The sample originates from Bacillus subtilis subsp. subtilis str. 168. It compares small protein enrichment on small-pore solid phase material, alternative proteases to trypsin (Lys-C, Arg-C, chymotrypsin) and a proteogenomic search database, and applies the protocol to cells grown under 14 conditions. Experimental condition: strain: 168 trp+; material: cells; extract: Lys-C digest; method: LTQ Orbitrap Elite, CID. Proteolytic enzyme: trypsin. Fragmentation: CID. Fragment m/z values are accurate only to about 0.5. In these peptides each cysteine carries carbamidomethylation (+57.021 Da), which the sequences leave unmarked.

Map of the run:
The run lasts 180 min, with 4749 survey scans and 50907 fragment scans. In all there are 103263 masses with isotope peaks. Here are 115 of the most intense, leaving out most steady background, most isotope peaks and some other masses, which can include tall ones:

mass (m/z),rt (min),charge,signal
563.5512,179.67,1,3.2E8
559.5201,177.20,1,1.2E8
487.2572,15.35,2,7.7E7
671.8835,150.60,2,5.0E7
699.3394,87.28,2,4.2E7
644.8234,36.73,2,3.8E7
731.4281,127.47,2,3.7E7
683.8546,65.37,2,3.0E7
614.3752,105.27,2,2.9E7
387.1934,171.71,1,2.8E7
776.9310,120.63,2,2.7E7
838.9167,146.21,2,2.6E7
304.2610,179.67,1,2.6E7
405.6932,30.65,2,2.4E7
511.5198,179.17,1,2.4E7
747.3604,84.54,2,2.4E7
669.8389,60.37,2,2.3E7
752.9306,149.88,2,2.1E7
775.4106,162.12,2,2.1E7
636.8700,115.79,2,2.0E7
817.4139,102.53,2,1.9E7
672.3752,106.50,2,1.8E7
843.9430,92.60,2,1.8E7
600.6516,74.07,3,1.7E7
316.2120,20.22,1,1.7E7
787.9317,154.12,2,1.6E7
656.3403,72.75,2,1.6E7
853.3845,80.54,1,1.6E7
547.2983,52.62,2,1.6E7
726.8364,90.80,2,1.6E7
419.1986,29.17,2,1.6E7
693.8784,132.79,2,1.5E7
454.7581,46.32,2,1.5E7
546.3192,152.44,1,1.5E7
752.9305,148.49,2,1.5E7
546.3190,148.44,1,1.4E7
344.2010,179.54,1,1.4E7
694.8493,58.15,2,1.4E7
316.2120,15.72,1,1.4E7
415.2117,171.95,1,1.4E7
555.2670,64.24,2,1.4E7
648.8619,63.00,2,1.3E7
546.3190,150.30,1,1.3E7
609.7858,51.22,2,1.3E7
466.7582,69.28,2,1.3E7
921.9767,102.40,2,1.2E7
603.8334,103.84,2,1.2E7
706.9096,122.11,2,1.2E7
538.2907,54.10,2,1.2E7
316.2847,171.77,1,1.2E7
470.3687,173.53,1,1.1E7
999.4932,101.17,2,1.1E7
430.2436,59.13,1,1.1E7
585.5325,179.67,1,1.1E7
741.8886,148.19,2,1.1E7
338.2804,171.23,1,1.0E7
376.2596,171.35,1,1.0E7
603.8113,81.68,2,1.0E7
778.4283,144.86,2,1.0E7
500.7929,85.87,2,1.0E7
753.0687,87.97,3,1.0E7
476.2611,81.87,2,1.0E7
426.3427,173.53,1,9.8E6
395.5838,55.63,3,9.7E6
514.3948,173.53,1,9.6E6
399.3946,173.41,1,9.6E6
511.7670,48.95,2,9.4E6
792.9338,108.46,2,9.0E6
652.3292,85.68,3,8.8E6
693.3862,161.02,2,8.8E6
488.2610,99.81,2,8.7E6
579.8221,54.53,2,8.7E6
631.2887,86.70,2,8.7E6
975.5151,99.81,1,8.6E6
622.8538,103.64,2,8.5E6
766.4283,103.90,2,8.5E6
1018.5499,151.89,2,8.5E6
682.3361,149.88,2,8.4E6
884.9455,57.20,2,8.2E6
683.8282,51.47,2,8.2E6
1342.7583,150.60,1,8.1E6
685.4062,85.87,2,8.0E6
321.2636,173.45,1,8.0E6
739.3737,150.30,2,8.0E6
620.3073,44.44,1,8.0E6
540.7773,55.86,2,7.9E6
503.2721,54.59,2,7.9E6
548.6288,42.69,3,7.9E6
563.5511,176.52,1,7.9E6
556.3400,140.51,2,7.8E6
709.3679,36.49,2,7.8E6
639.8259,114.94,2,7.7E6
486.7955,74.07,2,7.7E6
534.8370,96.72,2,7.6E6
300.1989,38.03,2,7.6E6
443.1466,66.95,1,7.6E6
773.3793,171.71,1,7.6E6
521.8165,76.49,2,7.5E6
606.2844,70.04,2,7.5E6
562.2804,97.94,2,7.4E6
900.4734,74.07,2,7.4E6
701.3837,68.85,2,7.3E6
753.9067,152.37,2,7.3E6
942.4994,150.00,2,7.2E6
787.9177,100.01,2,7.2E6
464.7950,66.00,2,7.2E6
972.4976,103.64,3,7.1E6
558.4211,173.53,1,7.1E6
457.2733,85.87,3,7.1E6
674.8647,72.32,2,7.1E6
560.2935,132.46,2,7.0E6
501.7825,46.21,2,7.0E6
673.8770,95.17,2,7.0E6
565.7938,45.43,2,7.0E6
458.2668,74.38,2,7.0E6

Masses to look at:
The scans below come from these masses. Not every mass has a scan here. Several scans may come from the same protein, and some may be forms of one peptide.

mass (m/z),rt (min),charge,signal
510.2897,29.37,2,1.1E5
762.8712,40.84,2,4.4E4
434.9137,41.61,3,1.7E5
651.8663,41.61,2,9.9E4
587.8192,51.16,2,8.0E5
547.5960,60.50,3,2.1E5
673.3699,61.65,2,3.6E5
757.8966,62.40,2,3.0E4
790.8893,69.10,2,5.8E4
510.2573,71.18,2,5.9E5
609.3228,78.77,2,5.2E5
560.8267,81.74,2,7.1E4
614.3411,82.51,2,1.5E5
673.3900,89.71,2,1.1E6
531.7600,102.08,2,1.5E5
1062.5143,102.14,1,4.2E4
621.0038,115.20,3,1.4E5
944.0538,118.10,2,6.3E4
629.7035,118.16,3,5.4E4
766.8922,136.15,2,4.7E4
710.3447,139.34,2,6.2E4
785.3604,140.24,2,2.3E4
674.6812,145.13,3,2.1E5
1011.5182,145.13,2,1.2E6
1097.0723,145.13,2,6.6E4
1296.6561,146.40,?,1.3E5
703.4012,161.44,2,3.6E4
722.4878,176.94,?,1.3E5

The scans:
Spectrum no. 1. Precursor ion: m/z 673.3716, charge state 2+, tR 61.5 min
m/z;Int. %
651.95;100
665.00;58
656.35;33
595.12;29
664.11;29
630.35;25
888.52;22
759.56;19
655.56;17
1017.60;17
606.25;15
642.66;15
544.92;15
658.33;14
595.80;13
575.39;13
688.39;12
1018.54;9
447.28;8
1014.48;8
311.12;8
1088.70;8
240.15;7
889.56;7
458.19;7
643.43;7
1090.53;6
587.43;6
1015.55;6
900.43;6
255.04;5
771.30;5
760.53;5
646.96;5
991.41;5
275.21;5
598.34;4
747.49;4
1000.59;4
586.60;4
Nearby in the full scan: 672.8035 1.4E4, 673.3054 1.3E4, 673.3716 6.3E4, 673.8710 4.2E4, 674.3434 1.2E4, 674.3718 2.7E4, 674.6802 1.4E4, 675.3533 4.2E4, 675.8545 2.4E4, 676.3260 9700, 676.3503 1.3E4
Peak assignments: b2-H2O at 240.15, y2 at 275.21, b3-H2O at 311.12, y4 at 447.28, b4 at 458.19, y10++ at 544.92, y5 at 575.39, b5 at 587.43, a6 at 630.35, b6 at 658.33, y6 at 688.39, y7 at 759.56, y7 13C at 760.53, b7 at 771.30, y8 at 888.52, y8 13C at 889.56, y9 at 1017.60, y9 13C at 1018.54, y10 at 1088.70
Leading candidate: [Carbamyl]-LTAEEAIQTAKK (confidence 90%)

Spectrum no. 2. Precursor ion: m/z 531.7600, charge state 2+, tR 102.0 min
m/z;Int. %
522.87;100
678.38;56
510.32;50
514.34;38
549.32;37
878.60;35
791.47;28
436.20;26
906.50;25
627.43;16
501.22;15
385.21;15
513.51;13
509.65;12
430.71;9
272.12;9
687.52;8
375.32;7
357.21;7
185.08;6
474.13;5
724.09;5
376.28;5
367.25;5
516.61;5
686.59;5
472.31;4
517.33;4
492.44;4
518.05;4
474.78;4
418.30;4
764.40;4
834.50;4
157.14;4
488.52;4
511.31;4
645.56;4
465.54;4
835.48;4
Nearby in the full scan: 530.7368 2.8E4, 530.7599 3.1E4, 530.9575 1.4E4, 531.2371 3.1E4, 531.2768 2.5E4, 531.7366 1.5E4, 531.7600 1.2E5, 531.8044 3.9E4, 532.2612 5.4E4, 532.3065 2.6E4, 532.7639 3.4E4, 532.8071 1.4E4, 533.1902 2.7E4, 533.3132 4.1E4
Peak assignments: b1 at 157.14, b2 at 272.12, a3 at 357.21, b3-H2O at 367.25, b3 at 385.21, y3-H2O at 418.30, y3 at 436.20, b4 at 514.34, precursor-H2O++ at 522.87, y4 at 549.32, b5 at 627.43, y5 at 678.38, y6 at 791.47, y7 at 906.50
Leading candidate: [Carbamyl]-LDLELCEK (confidence 90%)

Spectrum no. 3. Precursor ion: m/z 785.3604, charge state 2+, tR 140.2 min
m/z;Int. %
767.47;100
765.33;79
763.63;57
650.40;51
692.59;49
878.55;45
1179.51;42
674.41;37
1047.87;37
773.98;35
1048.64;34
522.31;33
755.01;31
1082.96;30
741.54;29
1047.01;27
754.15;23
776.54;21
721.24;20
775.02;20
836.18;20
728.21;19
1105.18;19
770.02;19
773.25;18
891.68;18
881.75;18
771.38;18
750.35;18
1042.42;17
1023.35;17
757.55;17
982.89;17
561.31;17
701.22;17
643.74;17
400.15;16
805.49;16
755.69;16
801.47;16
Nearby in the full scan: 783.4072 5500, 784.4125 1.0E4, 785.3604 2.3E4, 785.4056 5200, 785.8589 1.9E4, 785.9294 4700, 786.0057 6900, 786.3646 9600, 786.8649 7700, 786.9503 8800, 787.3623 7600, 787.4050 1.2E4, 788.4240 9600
Peak assignments: y4 at 522.31, b5-H2O at 561.31, y6 at 650.40, b6-H2O at 674.41, b6 at 692.59, y7 at 765.33, precursor-H2O++ at 776.54, b7 at 805.49, y8 at 878.55, b11 at 1179.51
Leading candidate: [Carbamyl]-GFTETLLDGAMEDK (confidence 35%); something else (confidence 65%)

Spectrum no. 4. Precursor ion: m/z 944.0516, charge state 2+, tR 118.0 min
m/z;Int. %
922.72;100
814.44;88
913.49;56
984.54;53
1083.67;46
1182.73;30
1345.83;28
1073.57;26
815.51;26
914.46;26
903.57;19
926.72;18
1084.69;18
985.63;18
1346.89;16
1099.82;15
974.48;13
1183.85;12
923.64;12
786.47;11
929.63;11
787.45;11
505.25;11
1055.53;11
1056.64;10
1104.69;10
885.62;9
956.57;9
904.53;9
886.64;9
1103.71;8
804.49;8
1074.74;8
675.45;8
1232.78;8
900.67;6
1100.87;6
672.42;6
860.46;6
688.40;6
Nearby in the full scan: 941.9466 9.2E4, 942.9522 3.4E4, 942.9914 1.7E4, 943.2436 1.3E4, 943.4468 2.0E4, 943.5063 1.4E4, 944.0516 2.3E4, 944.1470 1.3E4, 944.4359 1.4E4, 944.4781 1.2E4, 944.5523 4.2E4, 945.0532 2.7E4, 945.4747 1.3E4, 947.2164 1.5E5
Peak assignments: y4 at 505.25, b6-NH3 at 688.40, b7-H2O at 786.47, b7 at 804.49, y7 at 814.44, b8 at 903.57, b8 13C at 904.53, y8 at 913.49, y8 13C at 914.46, b9-H2O at 956.57, b9 at 974.48, y9 at 984.54, y9 13C at 985.63, b10-H2O at 1055.53, b10 at 1073.57, b10 13C at 1074.74, y10 at 1083.67, y10 13C at 1084.69, y11 at 1182.73, y11 13C at 1183.85, y12 at 1345.83, y12 13C at 1346.89
Leading candidate: [Carbamyl]-TLGVKYVVAVPLVTEQK (confidence 25%); TLGVK[Carbamyl]YVVAVPLVTEQK (confidence 10%); something else (confidence 65%)

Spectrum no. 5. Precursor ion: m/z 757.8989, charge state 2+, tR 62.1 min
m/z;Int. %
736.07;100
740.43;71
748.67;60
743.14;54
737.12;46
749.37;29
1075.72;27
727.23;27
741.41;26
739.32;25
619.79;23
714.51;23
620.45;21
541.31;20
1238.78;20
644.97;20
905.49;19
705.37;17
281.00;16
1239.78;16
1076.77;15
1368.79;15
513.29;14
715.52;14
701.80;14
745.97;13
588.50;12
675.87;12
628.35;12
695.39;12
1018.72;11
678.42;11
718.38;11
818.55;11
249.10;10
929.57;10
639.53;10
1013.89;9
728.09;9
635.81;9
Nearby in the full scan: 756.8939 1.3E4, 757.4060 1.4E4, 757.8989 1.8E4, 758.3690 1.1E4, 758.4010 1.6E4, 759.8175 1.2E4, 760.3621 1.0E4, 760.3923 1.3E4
Peak assignments: y12++ at 701.80, y6 at 705.37, precursor-H2O++ at 748.67, y7 at 818.55, y8 at 905.49, y9 at 1018.72, y10 at 1075.72, y10 13C at 1076.77, y11 at 1238.78, b11 at 1239.78, b12 at 1368.79
Leading candidate: LYYGLSLRSEGEK (confidence 98%)

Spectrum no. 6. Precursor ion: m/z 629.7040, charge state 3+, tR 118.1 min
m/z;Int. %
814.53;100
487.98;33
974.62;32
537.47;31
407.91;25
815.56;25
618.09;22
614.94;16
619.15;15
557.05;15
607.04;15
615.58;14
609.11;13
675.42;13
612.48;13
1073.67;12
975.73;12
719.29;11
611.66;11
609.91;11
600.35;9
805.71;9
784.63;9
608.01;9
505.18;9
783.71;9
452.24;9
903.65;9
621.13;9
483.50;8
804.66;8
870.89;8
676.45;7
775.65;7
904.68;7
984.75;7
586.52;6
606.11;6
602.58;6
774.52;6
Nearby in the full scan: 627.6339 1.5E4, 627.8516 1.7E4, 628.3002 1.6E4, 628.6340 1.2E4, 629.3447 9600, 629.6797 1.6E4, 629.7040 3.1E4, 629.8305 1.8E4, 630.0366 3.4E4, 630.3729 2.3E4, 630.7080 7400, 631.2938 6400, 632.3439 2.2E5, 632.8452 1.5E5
Peak assignments: y7++ at 407.91, b8++ at 452.24, b9++ at 487.98, y4 at 505.18, b10++ at 537.47, b7 at 804.66, y7 at 814.53, b16++ at 870.89, b8 at 903.65, b9 at 974.62, b9 13C at 975.73, y9 at 984.75, b10 at 1073.67
Leading candidate: [Carbamyl]-TLGVKYVVAVPLVTEQK (confidence 35%); something else (confidence 65%)

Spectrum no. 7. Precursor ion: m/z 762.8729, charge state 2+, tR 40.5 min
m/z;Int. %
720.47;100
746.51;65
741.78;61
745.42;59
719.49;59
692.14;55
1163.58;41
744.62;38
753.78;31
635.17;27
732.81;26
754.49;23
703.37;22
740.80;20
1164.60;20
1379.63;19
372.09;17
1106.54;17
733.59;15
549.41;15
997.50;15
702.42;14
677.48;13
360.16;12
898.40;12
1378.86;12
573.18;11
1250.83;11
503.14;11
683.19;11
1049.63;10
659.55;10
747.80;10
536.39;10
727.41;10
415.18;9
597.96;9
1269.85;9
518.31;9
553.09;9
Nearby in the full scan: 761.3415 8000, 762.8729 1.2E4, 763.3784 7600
Peak assignments: y6 at 635.17, b6 at 677.48, y13++ at 692.14, precursor-H2O++ at 753.78, y10 at 1049.63, y11 at 1106.54, b11 at 1163.58, b11 13C at 1164.60, b12 at 1250.83, b13 at 1378.86
Leading candidate: [Carbamyl]-VLYGSNGRSADSQK (confidence 90%)

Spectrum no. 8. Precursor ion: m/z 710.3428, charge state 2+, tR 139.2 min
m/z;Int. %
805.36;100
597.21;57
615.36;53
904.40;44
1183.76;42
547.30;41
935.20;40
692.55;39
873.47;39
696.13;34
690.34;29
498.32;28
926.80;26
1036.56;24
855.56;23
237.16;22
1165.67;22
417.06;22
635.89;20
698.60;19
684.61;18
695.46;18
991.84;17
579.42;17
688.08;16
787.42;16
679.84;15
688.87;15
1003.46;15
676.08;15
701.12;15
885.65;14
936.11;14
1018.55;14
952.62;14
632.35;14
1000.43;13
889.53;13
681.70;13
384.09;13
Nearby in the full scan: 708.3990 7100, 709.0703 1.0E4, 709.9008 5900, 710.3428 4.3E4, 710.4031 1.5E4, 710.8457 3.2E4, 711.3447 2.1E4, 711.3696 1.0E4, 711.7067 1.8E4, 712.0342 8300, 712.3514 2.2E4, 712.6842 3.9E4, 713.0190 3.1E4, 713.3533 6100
Peak assignments: y2 at 237.16, y3 at 384.09, b5-H2O at 498.32, y4 at 547.30, b6 at 615.36, b11++ at 635.89, y6-H2O at 787.42, y6 at 805.36, b8-H2O at 855.56, b8 at 873.47, y7 at 904.40, y8 at 1003.46, b9-H2O at 1018.55, b9 at 1036.56, b10-H2O at 1165.67, b10 at 1183.76
Leading candidate: TTVDVVSK[Carbamyl]YFSM (confidence 90%)

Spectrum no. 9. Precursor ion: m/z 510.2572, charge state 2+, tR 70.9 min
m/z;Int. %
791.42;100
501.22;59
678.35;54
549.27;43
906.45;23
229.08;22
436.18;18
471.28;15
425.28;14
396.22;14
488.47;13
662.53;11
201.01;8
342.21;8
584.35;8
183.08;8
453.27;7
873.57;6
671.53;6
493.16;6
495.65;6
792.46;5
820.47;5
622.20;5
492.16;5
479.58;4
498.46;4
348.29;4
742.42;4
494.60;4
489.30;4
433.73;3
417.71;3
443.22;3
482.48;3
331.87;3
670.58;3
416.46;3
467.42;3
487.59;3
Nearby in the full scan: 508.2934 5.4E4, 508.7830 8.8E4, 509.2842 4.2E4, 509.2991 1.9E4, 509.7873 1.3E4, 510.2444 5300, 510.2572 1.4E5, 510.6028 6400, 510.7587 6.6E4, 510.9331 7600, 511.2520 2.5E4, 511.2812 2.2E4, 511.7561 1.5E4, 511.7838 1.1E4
Against scan 2, this peptide measures about 43.01 Da lighter. The peaks in common include that scan's y3, y4, y5, y6 and y7. Moved by the same mass: scan 2's b2 to 229.08, b3 to 342.21, b4 to 471.28, b5 to 584.35.
Peak assignments: a2 at 201.01, b2 at 229.08, b3 at 342.21, y6++ at 396.22, y3 at 436.18, a4 at 443.22, b4-H2O at 453.27, b4 at 471.28, precursor-H2O++ at 501.22, y4 at 549.27, b5 at 584.35, y5 at 678.35, y6 at 791.42, y6 13C at 792.46, b7 at 873.57, y7 at 906.45
Leading candidate: LDLELCEK (confidence 99%)

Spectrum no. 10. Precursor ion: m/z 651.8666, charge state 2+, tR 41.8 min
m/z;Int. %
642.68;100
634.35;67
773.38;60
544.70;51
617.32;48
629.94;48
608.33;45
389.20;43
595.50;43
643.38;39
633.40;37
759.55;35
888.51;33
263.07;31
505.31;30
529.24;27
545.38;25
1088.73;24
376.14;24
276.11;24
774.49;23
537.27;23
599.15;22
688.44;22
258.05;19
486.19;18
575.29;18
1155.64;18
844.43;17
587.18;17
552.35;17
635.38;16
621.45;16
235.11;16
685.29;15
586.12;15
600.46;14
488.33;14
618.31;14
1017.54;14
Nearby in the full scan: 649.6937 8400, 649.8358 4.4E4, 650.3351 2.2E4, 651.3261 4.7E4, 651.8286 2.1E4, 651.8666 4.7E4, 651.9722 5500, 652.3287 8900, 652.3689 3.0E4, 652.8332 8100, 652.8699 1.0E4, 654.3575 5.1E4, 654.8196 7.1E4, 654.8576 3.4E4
Against scan 1, the neutral mass is about 43.01 Da lighter. The peaks in common include scan 1's y5, y6, y7, y8, y9 and y10.
Peak assignments: a3 or y2-NH3 at 258.05, y5 at 575.29, y11++ at 595.50, precursor-H2O++ at 642.68, y6 at 688.44, y7 at 759.55, y8 at 888.51, y9 at 1017.54, y10 at 1088.73
Leading candidate: LTAEEAIQTAKK (confidence 99%)

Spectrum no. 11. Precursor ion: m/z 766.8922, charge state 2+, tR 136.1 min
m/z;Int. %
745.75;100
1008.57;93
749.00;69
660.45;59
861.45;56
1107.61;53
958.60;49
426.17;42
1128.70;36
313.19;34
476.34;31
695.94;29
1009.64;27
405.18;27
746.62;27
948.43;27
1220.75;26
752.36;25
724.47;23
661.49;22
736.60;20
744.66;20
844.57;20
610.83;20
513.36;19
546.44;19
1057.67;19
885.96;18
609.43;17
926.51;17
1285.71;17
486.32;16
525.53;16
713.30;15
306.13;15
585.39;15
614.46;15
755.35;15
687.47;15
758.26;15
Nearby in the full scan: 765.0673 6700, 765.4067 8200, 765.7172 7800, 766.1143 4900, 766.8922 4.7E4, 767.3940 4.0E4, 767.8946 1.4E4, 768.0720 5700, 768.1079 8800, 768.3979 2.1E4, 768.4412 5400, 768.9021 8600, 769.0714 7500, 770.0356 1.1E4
Peak assignments: b3 at 313.19, b4 at 426.17, b5 at 525.53, y5 at 609.43, y10++ at 610.83, y11++ at 660.45, y6 at 724.47, precursor-H2O++ at 758.26, y7 at 861.45, y8 at 1008.57, y8 13C at 1009.64, y9 at 1107.61, y10 at 1220.75, b11 at 1285.71
Leading candidate: [Carbamyl]-GIVLVFHDMTETK (confidence 75%); something else (confidence 25%)

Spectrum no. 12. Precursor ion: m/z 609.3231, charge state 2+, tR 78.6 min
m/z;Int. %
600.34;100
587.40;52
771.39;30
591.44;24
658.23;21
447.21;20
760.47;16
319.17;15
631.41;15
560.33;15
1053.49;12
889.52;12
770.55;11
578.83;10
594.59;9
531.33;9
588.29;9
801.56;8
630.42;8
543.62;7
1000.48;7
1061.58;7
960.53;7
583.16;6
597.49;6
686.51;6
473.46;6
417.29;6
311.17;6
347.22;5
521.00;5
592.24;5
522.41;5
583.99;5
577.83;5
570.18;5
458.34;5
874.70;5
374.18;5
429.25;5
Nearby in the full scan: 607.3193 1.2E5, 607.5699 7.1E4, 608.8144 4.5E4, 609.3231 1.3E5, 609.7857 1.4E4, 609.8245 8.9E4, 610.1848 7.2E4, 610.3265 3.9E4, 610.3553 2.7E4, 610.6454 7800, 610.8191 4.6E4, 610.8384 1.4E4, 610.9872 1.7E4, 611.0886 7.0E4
Relative to scan 1, the neutral mass is about 128.10 Da lighter. The peaks in common include scan 1's b4, b5, b6 and b7. Moved by the same mass: that scan's y4 to 319.17 (y3 here), y5 to 447.21 (y4 here), y6 to 560.33 (y5 here), y7 to 631.41 (y6 here), y8 to 760.47 (y7 here).
Peak assignments: b3-H2O at 311.17, y3 at 319.17, y4-H2O at 429.25, y4 at 447.21, b4 at 458.34, y10++ at 531.33, y5 at 560.33, b5 at 587.40, b5 13C at 588.29, precursor-H2O++ at 600.34, a6 at 630.42, y6 at 631.41, b6 at 658.23, y7 at 760.47, b7 at 771.39, y8 at 889.52, y9 at 960.53, b9 at 1000.48, b10-H2O at 1053.49, y10 at 1061.58
Leading candidate: [Carbamyl]-LTAEEAIQTAK (confidence 90%)

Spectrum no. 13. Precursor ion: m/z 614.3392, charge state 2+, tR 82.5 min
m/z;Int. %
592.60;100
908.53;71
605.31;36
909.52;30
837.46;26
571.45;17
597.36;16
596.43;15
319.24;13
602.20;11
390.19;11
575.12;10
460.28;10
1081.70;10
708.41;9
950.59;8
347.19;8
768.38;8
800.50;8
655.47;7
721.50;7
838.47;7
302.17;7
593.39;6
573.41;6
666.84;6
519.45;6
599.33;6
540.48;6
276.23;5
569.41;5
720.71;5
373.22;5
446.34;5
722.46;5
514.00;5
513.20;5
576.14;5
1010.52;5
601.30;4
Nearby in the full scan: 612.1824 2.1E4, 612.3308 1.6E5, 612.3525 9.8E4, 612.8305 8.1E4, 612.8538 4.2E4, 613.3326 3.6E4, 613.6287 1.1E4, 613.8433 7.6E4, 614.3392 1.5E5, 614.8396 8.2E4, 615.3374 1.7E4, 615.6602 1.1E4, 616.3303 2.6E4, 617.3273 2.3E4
Peak assignments: y4 at 460.28, y5 at 573.41, precursor-H2O++ at 605.31, b7 at 768.38, y7 at 800.50, b9 at 1010.52, b10 at 1081.70
Leading candidate: [Carbamyl]-GQAQQVIELAK (confidence 35%); something else (confidence 65%)

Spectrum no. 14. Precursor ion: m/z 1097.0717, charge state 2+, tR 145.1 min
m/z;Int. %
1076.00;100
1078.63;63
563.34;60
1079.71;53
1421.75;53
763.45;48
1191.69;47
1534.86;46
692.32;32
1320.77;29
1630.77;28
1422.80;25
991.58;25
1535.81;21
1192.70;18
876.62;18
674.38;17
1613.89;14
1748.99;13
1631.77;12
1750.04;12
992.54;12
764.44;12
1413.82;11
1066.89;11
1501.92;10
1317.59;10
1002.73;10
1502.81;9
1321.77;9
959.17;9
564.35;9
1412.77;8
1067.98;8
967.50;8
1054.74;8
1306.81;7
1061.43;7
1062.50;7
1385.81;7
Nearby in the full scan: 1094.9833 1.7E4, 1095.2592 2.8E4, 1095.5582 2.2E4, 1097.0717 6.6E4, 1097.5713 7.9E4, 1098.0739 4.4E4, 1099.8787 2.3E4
Peak assignments: y5 at 563.34, y5 13C at 564.35, y6-H2O at 674.38, y6 at 692.32, y7 at 763.45, y7 13C at 764.44, y8 at 876.62, y18-H2O++ at 959.17, y9 at 991.58, y9 13C at 992.54, y19-H2O++ or b9 at 1002.73, y10-NH3 at 1061.43, y10 at 1078.63, y10 13C at 1079.71, y11 at 1191.69, y11 13C at 1192.70, b12 at 1317.59, y12 at 1320.77, y12 13C at 1321.77, b13-H2O at 1412.77, b13-NH3 at 1413.82, y13 at 1421.75, y13 13C at 1422.80, b14 at 1501.92, b14 13C at 1502.81, y14 at 1534.86, y14 13C at 1535.81, b15-NH3 at 1613.89, b15 at 1630.77, b15 13C at 1631.77, y16 at 1748.99, y16 13C at 1750.04
Leading candidate: [Carbamyl]-KSSVDVLTELSDIAEPYGVK (confidence 65%); K[Carbamyl]SSVDVLTELSDIAEPYGVK (confidence 25%); something else (confidence 10%)

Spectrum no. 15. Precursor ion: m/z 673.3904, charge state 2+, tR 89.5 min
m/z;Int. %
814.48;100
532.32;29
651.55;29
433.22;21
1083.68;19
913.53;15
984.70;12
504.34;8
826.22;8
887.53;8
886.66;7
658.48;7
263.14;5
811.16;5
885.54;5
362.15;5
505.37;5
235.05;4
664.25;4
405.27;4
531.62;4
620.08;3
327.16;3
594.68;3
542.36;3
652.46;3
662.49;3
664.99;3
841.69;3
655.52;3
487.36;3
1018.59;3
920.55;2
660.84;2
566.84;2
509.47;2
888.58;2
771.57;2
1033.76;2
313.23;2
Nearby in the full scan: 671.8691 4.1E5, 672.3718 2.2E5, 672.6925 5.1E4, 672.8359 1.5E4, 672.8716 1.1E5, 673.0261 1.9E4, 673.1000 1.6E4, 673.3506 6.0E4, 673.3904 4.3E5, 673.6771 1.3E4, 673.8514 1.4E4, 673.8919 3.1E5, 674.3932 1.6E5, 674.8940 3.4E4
Peak assignments: a2 at 235.05, b2 at 263.14, b3 at 362.15, a4 at 405.27, b4 at 433.22, a5 at 504.34, b5 at 532.32, y10++ at 542.36, y7 at 814.48, y8 at 913.53, y9 at 984.70, y10 at 1083.68
Leading candidate: YVVAVPLVTEQK (confidence 90%)

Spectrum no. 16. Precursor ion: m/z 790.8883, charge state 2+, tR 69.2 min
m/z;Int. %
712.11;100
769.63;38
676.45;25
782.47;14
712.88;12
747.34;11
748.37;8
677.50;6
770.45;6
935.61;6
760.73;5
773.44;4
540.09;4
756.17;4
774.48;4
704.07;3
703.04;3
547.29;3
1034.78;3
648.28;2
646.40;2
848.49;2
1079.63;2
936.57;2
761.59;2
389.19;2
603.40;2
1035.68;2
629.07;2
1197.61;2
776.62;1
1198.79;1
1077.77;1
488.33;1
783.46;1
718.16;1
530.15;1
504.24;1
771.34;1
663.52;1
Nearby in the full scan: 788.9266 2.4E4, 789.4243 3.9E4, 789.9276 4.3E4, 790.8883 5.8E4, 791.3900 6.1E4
Peak assignments: b4 at 547.29, b5 at 646.40, y5 at 676.45, y5 13C at 677.50, y12-H2O++ at 703.04, y12++ at 712.11, y7 at 848.49, y8 at 935.61, y8 13C at 936.57, y9 at 1034.78, y9 13C at 1035.68
Leading candidate: [Carbamyl]-DPQYVSGDPYRLK (confidence 85%); something else (confidence 15%)

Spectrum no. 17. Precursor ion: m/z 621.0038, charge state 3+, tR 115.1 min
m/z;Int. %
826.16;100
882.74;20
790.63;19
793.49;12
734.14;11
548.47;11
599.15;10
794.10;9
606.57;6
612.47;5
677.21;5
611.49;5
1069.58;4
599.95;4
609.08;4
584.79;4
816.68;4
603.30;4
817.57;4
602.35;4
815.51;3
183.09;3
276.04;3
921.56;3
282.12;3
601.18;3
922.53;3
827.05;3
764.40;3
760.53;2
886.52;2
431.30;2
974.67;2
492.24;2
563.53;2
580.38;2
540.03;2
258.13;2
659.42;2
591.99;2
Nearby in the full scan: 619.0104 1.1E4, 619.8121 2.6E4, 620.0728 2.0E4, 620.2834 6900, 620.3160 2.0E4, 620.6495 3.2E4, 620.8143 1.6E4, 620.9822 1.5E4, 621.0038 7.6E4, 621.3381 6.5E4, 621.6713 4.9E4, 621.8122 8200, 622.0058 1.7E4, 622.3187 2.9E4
Peak assignments: a2 at 183.09, y2-H2O at 258.13, y2 at 276.04, b3 at 282.12, b5-NH3 at 492.24, b6 at 580.38, y9++ at 584.79, y12++ at 734.14, y13++ at 790.63, b14++ at 793.49, y14++ at 826.16, y15++ at 882.74, b9-H2O at 921.56
Leading candidate: PLALNALVFFNNRDEK (confidence 99%)

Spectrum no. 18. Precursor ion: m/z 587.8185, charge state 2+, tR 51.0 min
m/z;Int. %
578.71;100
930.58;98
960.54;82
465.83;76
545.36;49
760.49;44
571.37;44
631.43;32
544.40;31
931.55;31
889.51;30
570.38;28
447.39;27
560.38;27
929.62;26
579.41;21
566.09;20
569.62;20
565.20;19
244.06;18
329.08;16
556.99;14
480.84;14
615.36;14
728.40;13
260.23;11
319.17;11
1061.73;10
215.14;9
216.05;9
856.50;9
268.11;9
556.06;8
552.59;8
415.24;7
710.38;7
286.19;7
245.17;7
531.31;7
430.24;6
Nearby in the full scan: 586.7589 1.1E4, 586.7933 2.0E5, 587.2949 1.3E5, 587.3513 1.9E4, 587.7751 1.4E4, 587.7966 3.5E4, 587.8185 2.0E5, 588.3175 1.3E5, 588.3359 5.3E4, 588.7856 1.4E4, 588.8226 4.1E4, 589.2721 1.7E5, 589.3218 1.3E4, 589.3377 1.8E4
Against scan 12, this peptide measures about 43.01 Da lighter. The peaks in common include scan 12's y4, y5, y6, y7, y8, y9, y10 and y10++. Shifted by that mass: scan 12's b4 to 415.24, b5 to 544.40, b6 to 615.36, b7 to 728.40.
Peak assignments: b2 at 215.14, b3-H2O at 268.11, b3 at 286.19, y3 at 319.17, b4 at 415.24, y4-NH3 at 430.24, y4 at 447.39, y9++ at 480.84, y10++ at 531.31, b5 at 544.40, y5 at 560.38, precursor-H2O++ at 578.71, b6 at 615.36, y6 at 631.43, b7-H2O at 710.38, b7 at 728.40, y7 at 760.49, b8 at 856.50, y8 at 889.51, y9 at 960.54, y10 at 1061.73
Leading candidate: LTAEEAIQTAK (confidence 99%)

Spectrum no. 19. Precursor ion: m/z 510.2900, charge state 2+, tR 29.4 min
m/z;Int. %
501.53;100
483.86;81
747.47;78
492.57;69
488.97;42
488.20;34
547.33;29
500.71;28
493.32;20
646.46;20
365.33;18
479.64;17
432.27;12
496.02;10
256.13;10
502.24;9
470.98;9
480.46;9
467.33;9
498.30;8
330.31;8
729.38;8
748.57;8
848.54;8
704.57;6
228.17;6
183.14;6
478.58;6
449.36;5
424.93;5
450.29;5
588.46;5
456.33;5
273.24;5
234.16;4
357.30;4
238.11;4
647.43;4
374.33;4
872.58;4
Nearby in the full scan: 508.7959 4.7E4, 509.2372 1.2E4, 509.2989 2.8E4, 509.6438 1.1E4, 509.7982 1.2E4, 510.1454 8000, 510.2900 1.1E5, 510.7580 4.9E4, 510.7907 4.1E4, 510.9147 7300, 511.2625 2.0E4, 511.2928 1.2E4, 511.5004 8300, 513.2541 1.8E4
Peak assignments: y2 at 234.16, b2-NH3 at 256.13, b2 at 273.24, b3-NH3 at 357.30, y7-H2O++ at 365.33, y8++ at 424.93, y4 at 432.27, b4-NH3 at 456.33, precursor-H2O++ at 501.53, y5 at 547.33, b5 at 588.46, y6 at 646.46, y6 13C at 647.43, y7-H2O at 729.38, y7 at 747.47, y7 13C at 748.57, y8 at 848.54
Leading candidate: [Carbamyl]-KTTVDVVSK (confidence 75%); K[Carbamyl]TTVDVVSK (confidence 15%)

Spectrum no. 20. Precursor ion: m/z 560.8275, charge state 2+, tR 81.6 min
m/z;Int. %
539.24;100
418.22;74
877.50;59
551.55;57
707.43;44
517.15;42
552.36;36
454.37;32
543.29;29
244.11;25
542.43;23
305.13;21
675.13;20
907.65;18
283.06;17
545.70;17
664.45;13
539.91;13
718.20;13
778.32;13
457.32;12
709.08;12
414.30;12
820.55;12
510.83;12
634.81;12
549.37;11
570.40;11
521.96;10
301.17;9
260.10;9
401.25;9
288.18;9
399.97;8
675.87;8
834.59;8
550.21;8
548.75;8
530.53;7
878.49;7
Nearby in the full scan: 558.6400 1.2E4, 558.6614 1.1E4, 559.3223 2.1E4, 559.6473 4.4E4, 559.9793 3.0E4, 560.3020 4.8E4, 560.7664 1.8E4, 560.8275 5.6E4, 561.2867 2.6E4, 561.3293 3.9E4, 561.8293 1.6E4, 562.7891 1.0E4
Peak assignments: y2 at 244.11, b3 at 301.17, b4 at 414.30, y8++ at 454.37, y4 at 457.32, y9++ at 510.83, precursor-H2O++ at 551.55, y5 at 570.40, b6 at 664.45, y6 at 707.43, b7 at 778.32, y7 at 820.55, b8 at 877.50, b8 13C at 878.49, y8 at 907.65
Leading candidate: [Carbamyl]-GISLHLNVPK (confidence 85%); something else (confidence 15%)

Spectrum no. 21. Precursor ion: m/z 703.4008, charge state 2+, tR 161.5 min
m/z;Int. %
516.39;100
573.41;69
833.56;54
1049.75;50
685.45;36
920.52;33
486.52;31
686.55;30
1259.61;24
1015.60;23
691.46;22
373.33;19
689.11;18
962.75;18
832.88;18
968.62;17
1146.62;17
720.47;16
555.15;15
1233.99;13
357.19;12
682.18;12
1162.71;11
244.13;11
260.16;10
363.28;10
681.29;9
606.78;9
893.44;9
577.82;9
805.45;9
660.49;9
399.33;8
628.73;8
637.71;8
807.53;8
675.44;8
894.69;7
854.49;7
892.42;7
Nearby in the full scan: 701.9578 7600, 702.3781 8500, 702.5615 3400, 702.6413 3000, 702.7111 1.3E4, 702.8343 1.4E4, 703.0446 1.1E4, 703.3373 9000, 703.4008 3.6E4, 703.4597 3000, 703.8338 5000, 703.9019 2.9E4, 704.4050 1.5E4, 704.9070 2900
Peak assignments: b2 at 244.13, y2 at 260.16, b3 at 357.19, y3 at 373.33, y4 at 486.52, y9-H2O++ at 516.39, b5-H2O at 555.15, y5 or b5 at 573.41, y6 at 686.55, b6 at 720.47, a7 at 805.45, y7 at 833.56, a8 at 892.42, b8 at 920.52, y8 at 962.75, b9-H2O at 1015.60, y9 at 1049.75, b10 at 1146.62, y10 at 1162.71, y11 at 1233.99, b11 at 1259.61
Leading candidate: [Carbamyl]-EALSEFLSIILK (confidence 80%); something else (confidence 20%)

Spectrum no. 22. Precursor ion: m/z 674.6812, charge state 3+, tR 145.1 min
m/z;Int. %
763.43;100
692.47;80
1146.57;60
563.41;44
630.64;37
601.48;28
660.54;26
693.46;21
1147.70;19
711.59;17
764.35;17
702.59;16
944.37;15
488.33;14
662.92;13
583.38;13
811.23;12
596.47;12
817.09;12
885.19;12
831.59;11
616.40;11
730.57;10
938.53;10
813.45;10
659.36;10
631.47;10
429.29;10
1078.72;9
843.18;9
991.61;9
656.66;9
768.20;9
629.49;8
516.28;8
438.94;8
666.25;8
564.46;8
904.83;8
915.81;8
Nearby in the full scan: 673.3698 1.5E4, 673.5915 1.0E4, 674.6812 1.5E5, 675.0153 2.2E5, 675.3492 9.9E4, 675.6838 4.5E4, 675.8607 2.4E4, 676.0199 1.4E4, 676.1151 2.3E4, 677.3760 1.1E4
Peak assignments: y8++ at 438.94, b5 at 488.33, b10++ at 516.28, y5 at 563.41, y5 13C at 564.46, b6-H2O at 583.38, y11++ at 596.47, b6 at 601.48, b12++ at 630.64, b13++ at 666.25, y6 at 692.47, y6 13C at 693.46, b7 or y13-H2O++ at 702.59, y13++ at 711.59, b14++ at 730.57, y7 at 763.43, y7 13C at 764.35, y14++ at 768.20, b8-H2O at 813.45, b8 at 831.59, y17-H2O++ at 915.81, b18++ at 938.53, y9 at 991.61, y10 at 1078.72, b11 at 1146.57, b11 13C at 1147.70
Leading candidate: SSVDVLTELSDIAEPYGVK (confidence 99%)

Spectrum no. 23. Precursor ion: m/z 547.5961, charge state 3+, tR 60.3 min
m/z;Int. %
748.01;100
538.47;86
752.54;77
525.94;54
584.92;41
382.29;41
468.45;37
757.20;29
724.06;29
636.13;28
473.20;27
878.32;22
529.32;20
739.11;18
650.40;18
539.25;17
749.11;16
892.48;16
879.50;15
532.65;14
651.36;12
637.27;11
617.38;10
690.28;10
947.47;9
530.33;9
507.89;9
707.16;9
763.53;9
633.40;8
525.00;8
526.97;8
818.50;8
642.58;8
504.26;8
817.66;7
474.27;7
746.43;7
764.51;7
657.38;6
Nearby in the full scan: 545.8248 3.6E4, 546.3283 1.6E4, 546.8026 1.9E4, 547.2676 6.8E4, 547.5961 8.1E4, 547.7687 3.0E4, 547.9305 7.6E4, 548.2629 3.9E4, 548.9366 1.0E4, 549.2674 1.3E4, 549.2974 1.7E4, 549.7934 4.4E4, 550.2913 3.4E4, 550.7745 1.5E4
Peak assignments: y6++ at 382.29, b4 at 473.20, b4 13C at 474.27, y9++ at 584.92, y10-H2O++ or y5-NH3 at 633.40, b5 at 636.13, b5 13C at 637.27, y10++ at 642.58, y5 at 650.40, b11++ at 690.28, y11++ at 724.06, y6-NH3 at 746.43, b12++ at 748.01, y12++ at 752.54, y6 at 763.53, b7 at 878.32, b7 13C at 879.50, y7 at 892.48
Leading candidate: HGYDYIEIRTMDK (confidence 99%)

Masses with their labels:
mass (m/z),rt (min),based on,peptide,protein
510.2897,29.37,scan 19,[Carbamyl]-KTTVDVVSK (site uncertain),iolI
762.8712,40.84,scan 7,[Carbamyl]-VLYGSNGRSADSQK,phoR
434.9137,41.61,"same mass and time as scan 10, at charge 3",LTAEEAIQTAKK,iolI
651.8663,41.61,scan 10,LTAEEAIQTAKK,iolI
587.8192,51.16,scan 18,LTAEEAIQTAK,iolI
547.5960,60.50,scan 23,HGYDYIEIRTMDK,iolI
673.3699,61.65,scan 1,[Carbamyl]-LTAEEAIQTAKK,iolI
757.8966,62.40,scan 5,LYYGLSLRSEGEK,phoR
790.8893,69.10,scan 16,[Carbamyl]-DPQYVSGDPYRLK,phoR
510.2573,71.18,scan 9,LDLELCEK,iolI
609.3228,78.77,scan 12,[Carbamyl]-LTAEEAIQTAK,iolI
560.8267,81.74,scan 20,[Carbamyl]-GISLHLNVPK,phoR
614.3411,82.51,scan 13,[Carbamyl]-GQAQQVIELAK (only a guess),"yacO, if the peptide is right"
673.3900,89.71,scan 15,YVVAVPLVTEQK,iolI
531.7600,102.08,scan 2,[Carbamyl]-LDLELCEK,iolI
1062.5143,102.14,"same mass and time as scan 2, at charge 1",[Carbamyl]-LDLELCEK,iolI
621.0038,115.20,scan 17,PLALNALVFFNNRDEK,iolI
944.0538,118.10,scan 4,[Carbamyl]-TLGVKYVVAVPLVTEQK (only a guess),"iolI, if the peptide is right"
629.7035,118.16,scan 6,[Carbamyl]-TLGVKYVVAVPLVTEQK (only a guess),"iolI, if the peptide is right"
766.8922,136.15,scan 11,[Carbamyl]-GIVLVFHDMTETK (uncertain),"phoR, if the peptide is right"
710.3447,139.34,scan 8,TTVDVVSK[Carbamyl]YFSM,iolI
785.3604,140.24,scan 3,[Carbamyl]-GFTETLLDGAMEDK (only a guess),"phoR, if the peptide is right"
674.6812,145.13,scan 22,SSVDVLTELSDIAEPYGVK,iolI
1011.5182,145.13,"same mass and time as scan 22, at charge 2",SSVDVLTELSDIAEPYGVK,iolI
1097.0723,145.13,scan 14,[Carbamyl]-KSSVDVLTELSDIAEPYGVK (site uncertain),iolI
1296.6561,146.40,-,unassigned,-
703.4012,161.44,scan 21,[Carbamyl]-EALSEFLSIILK (uncertain),"phoR, if the peptide is right"
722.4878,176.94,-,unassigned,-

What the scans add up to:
- Scans 1, 2, 8, 9, 10, 12, 14, 15, 17, 18, 19, 22 and 23: 10 peptides of Inosose isomerase (iolI, P42419). These scans cover residues 18-38, 62-77, 100-111, 119-138 and 255-278 of its 278 residues. Scans 4 and 6 may belong here too.
- Scans 5, 7, 16 and 20: 4 peptides of Alkaline phosphatase synthesis sensor protein PhoR (phoR, P23545). These scans cover residues 88-101, 120-132 and 447-469 of its 579 residues. Scans 3, 11 and 21 may belong here too.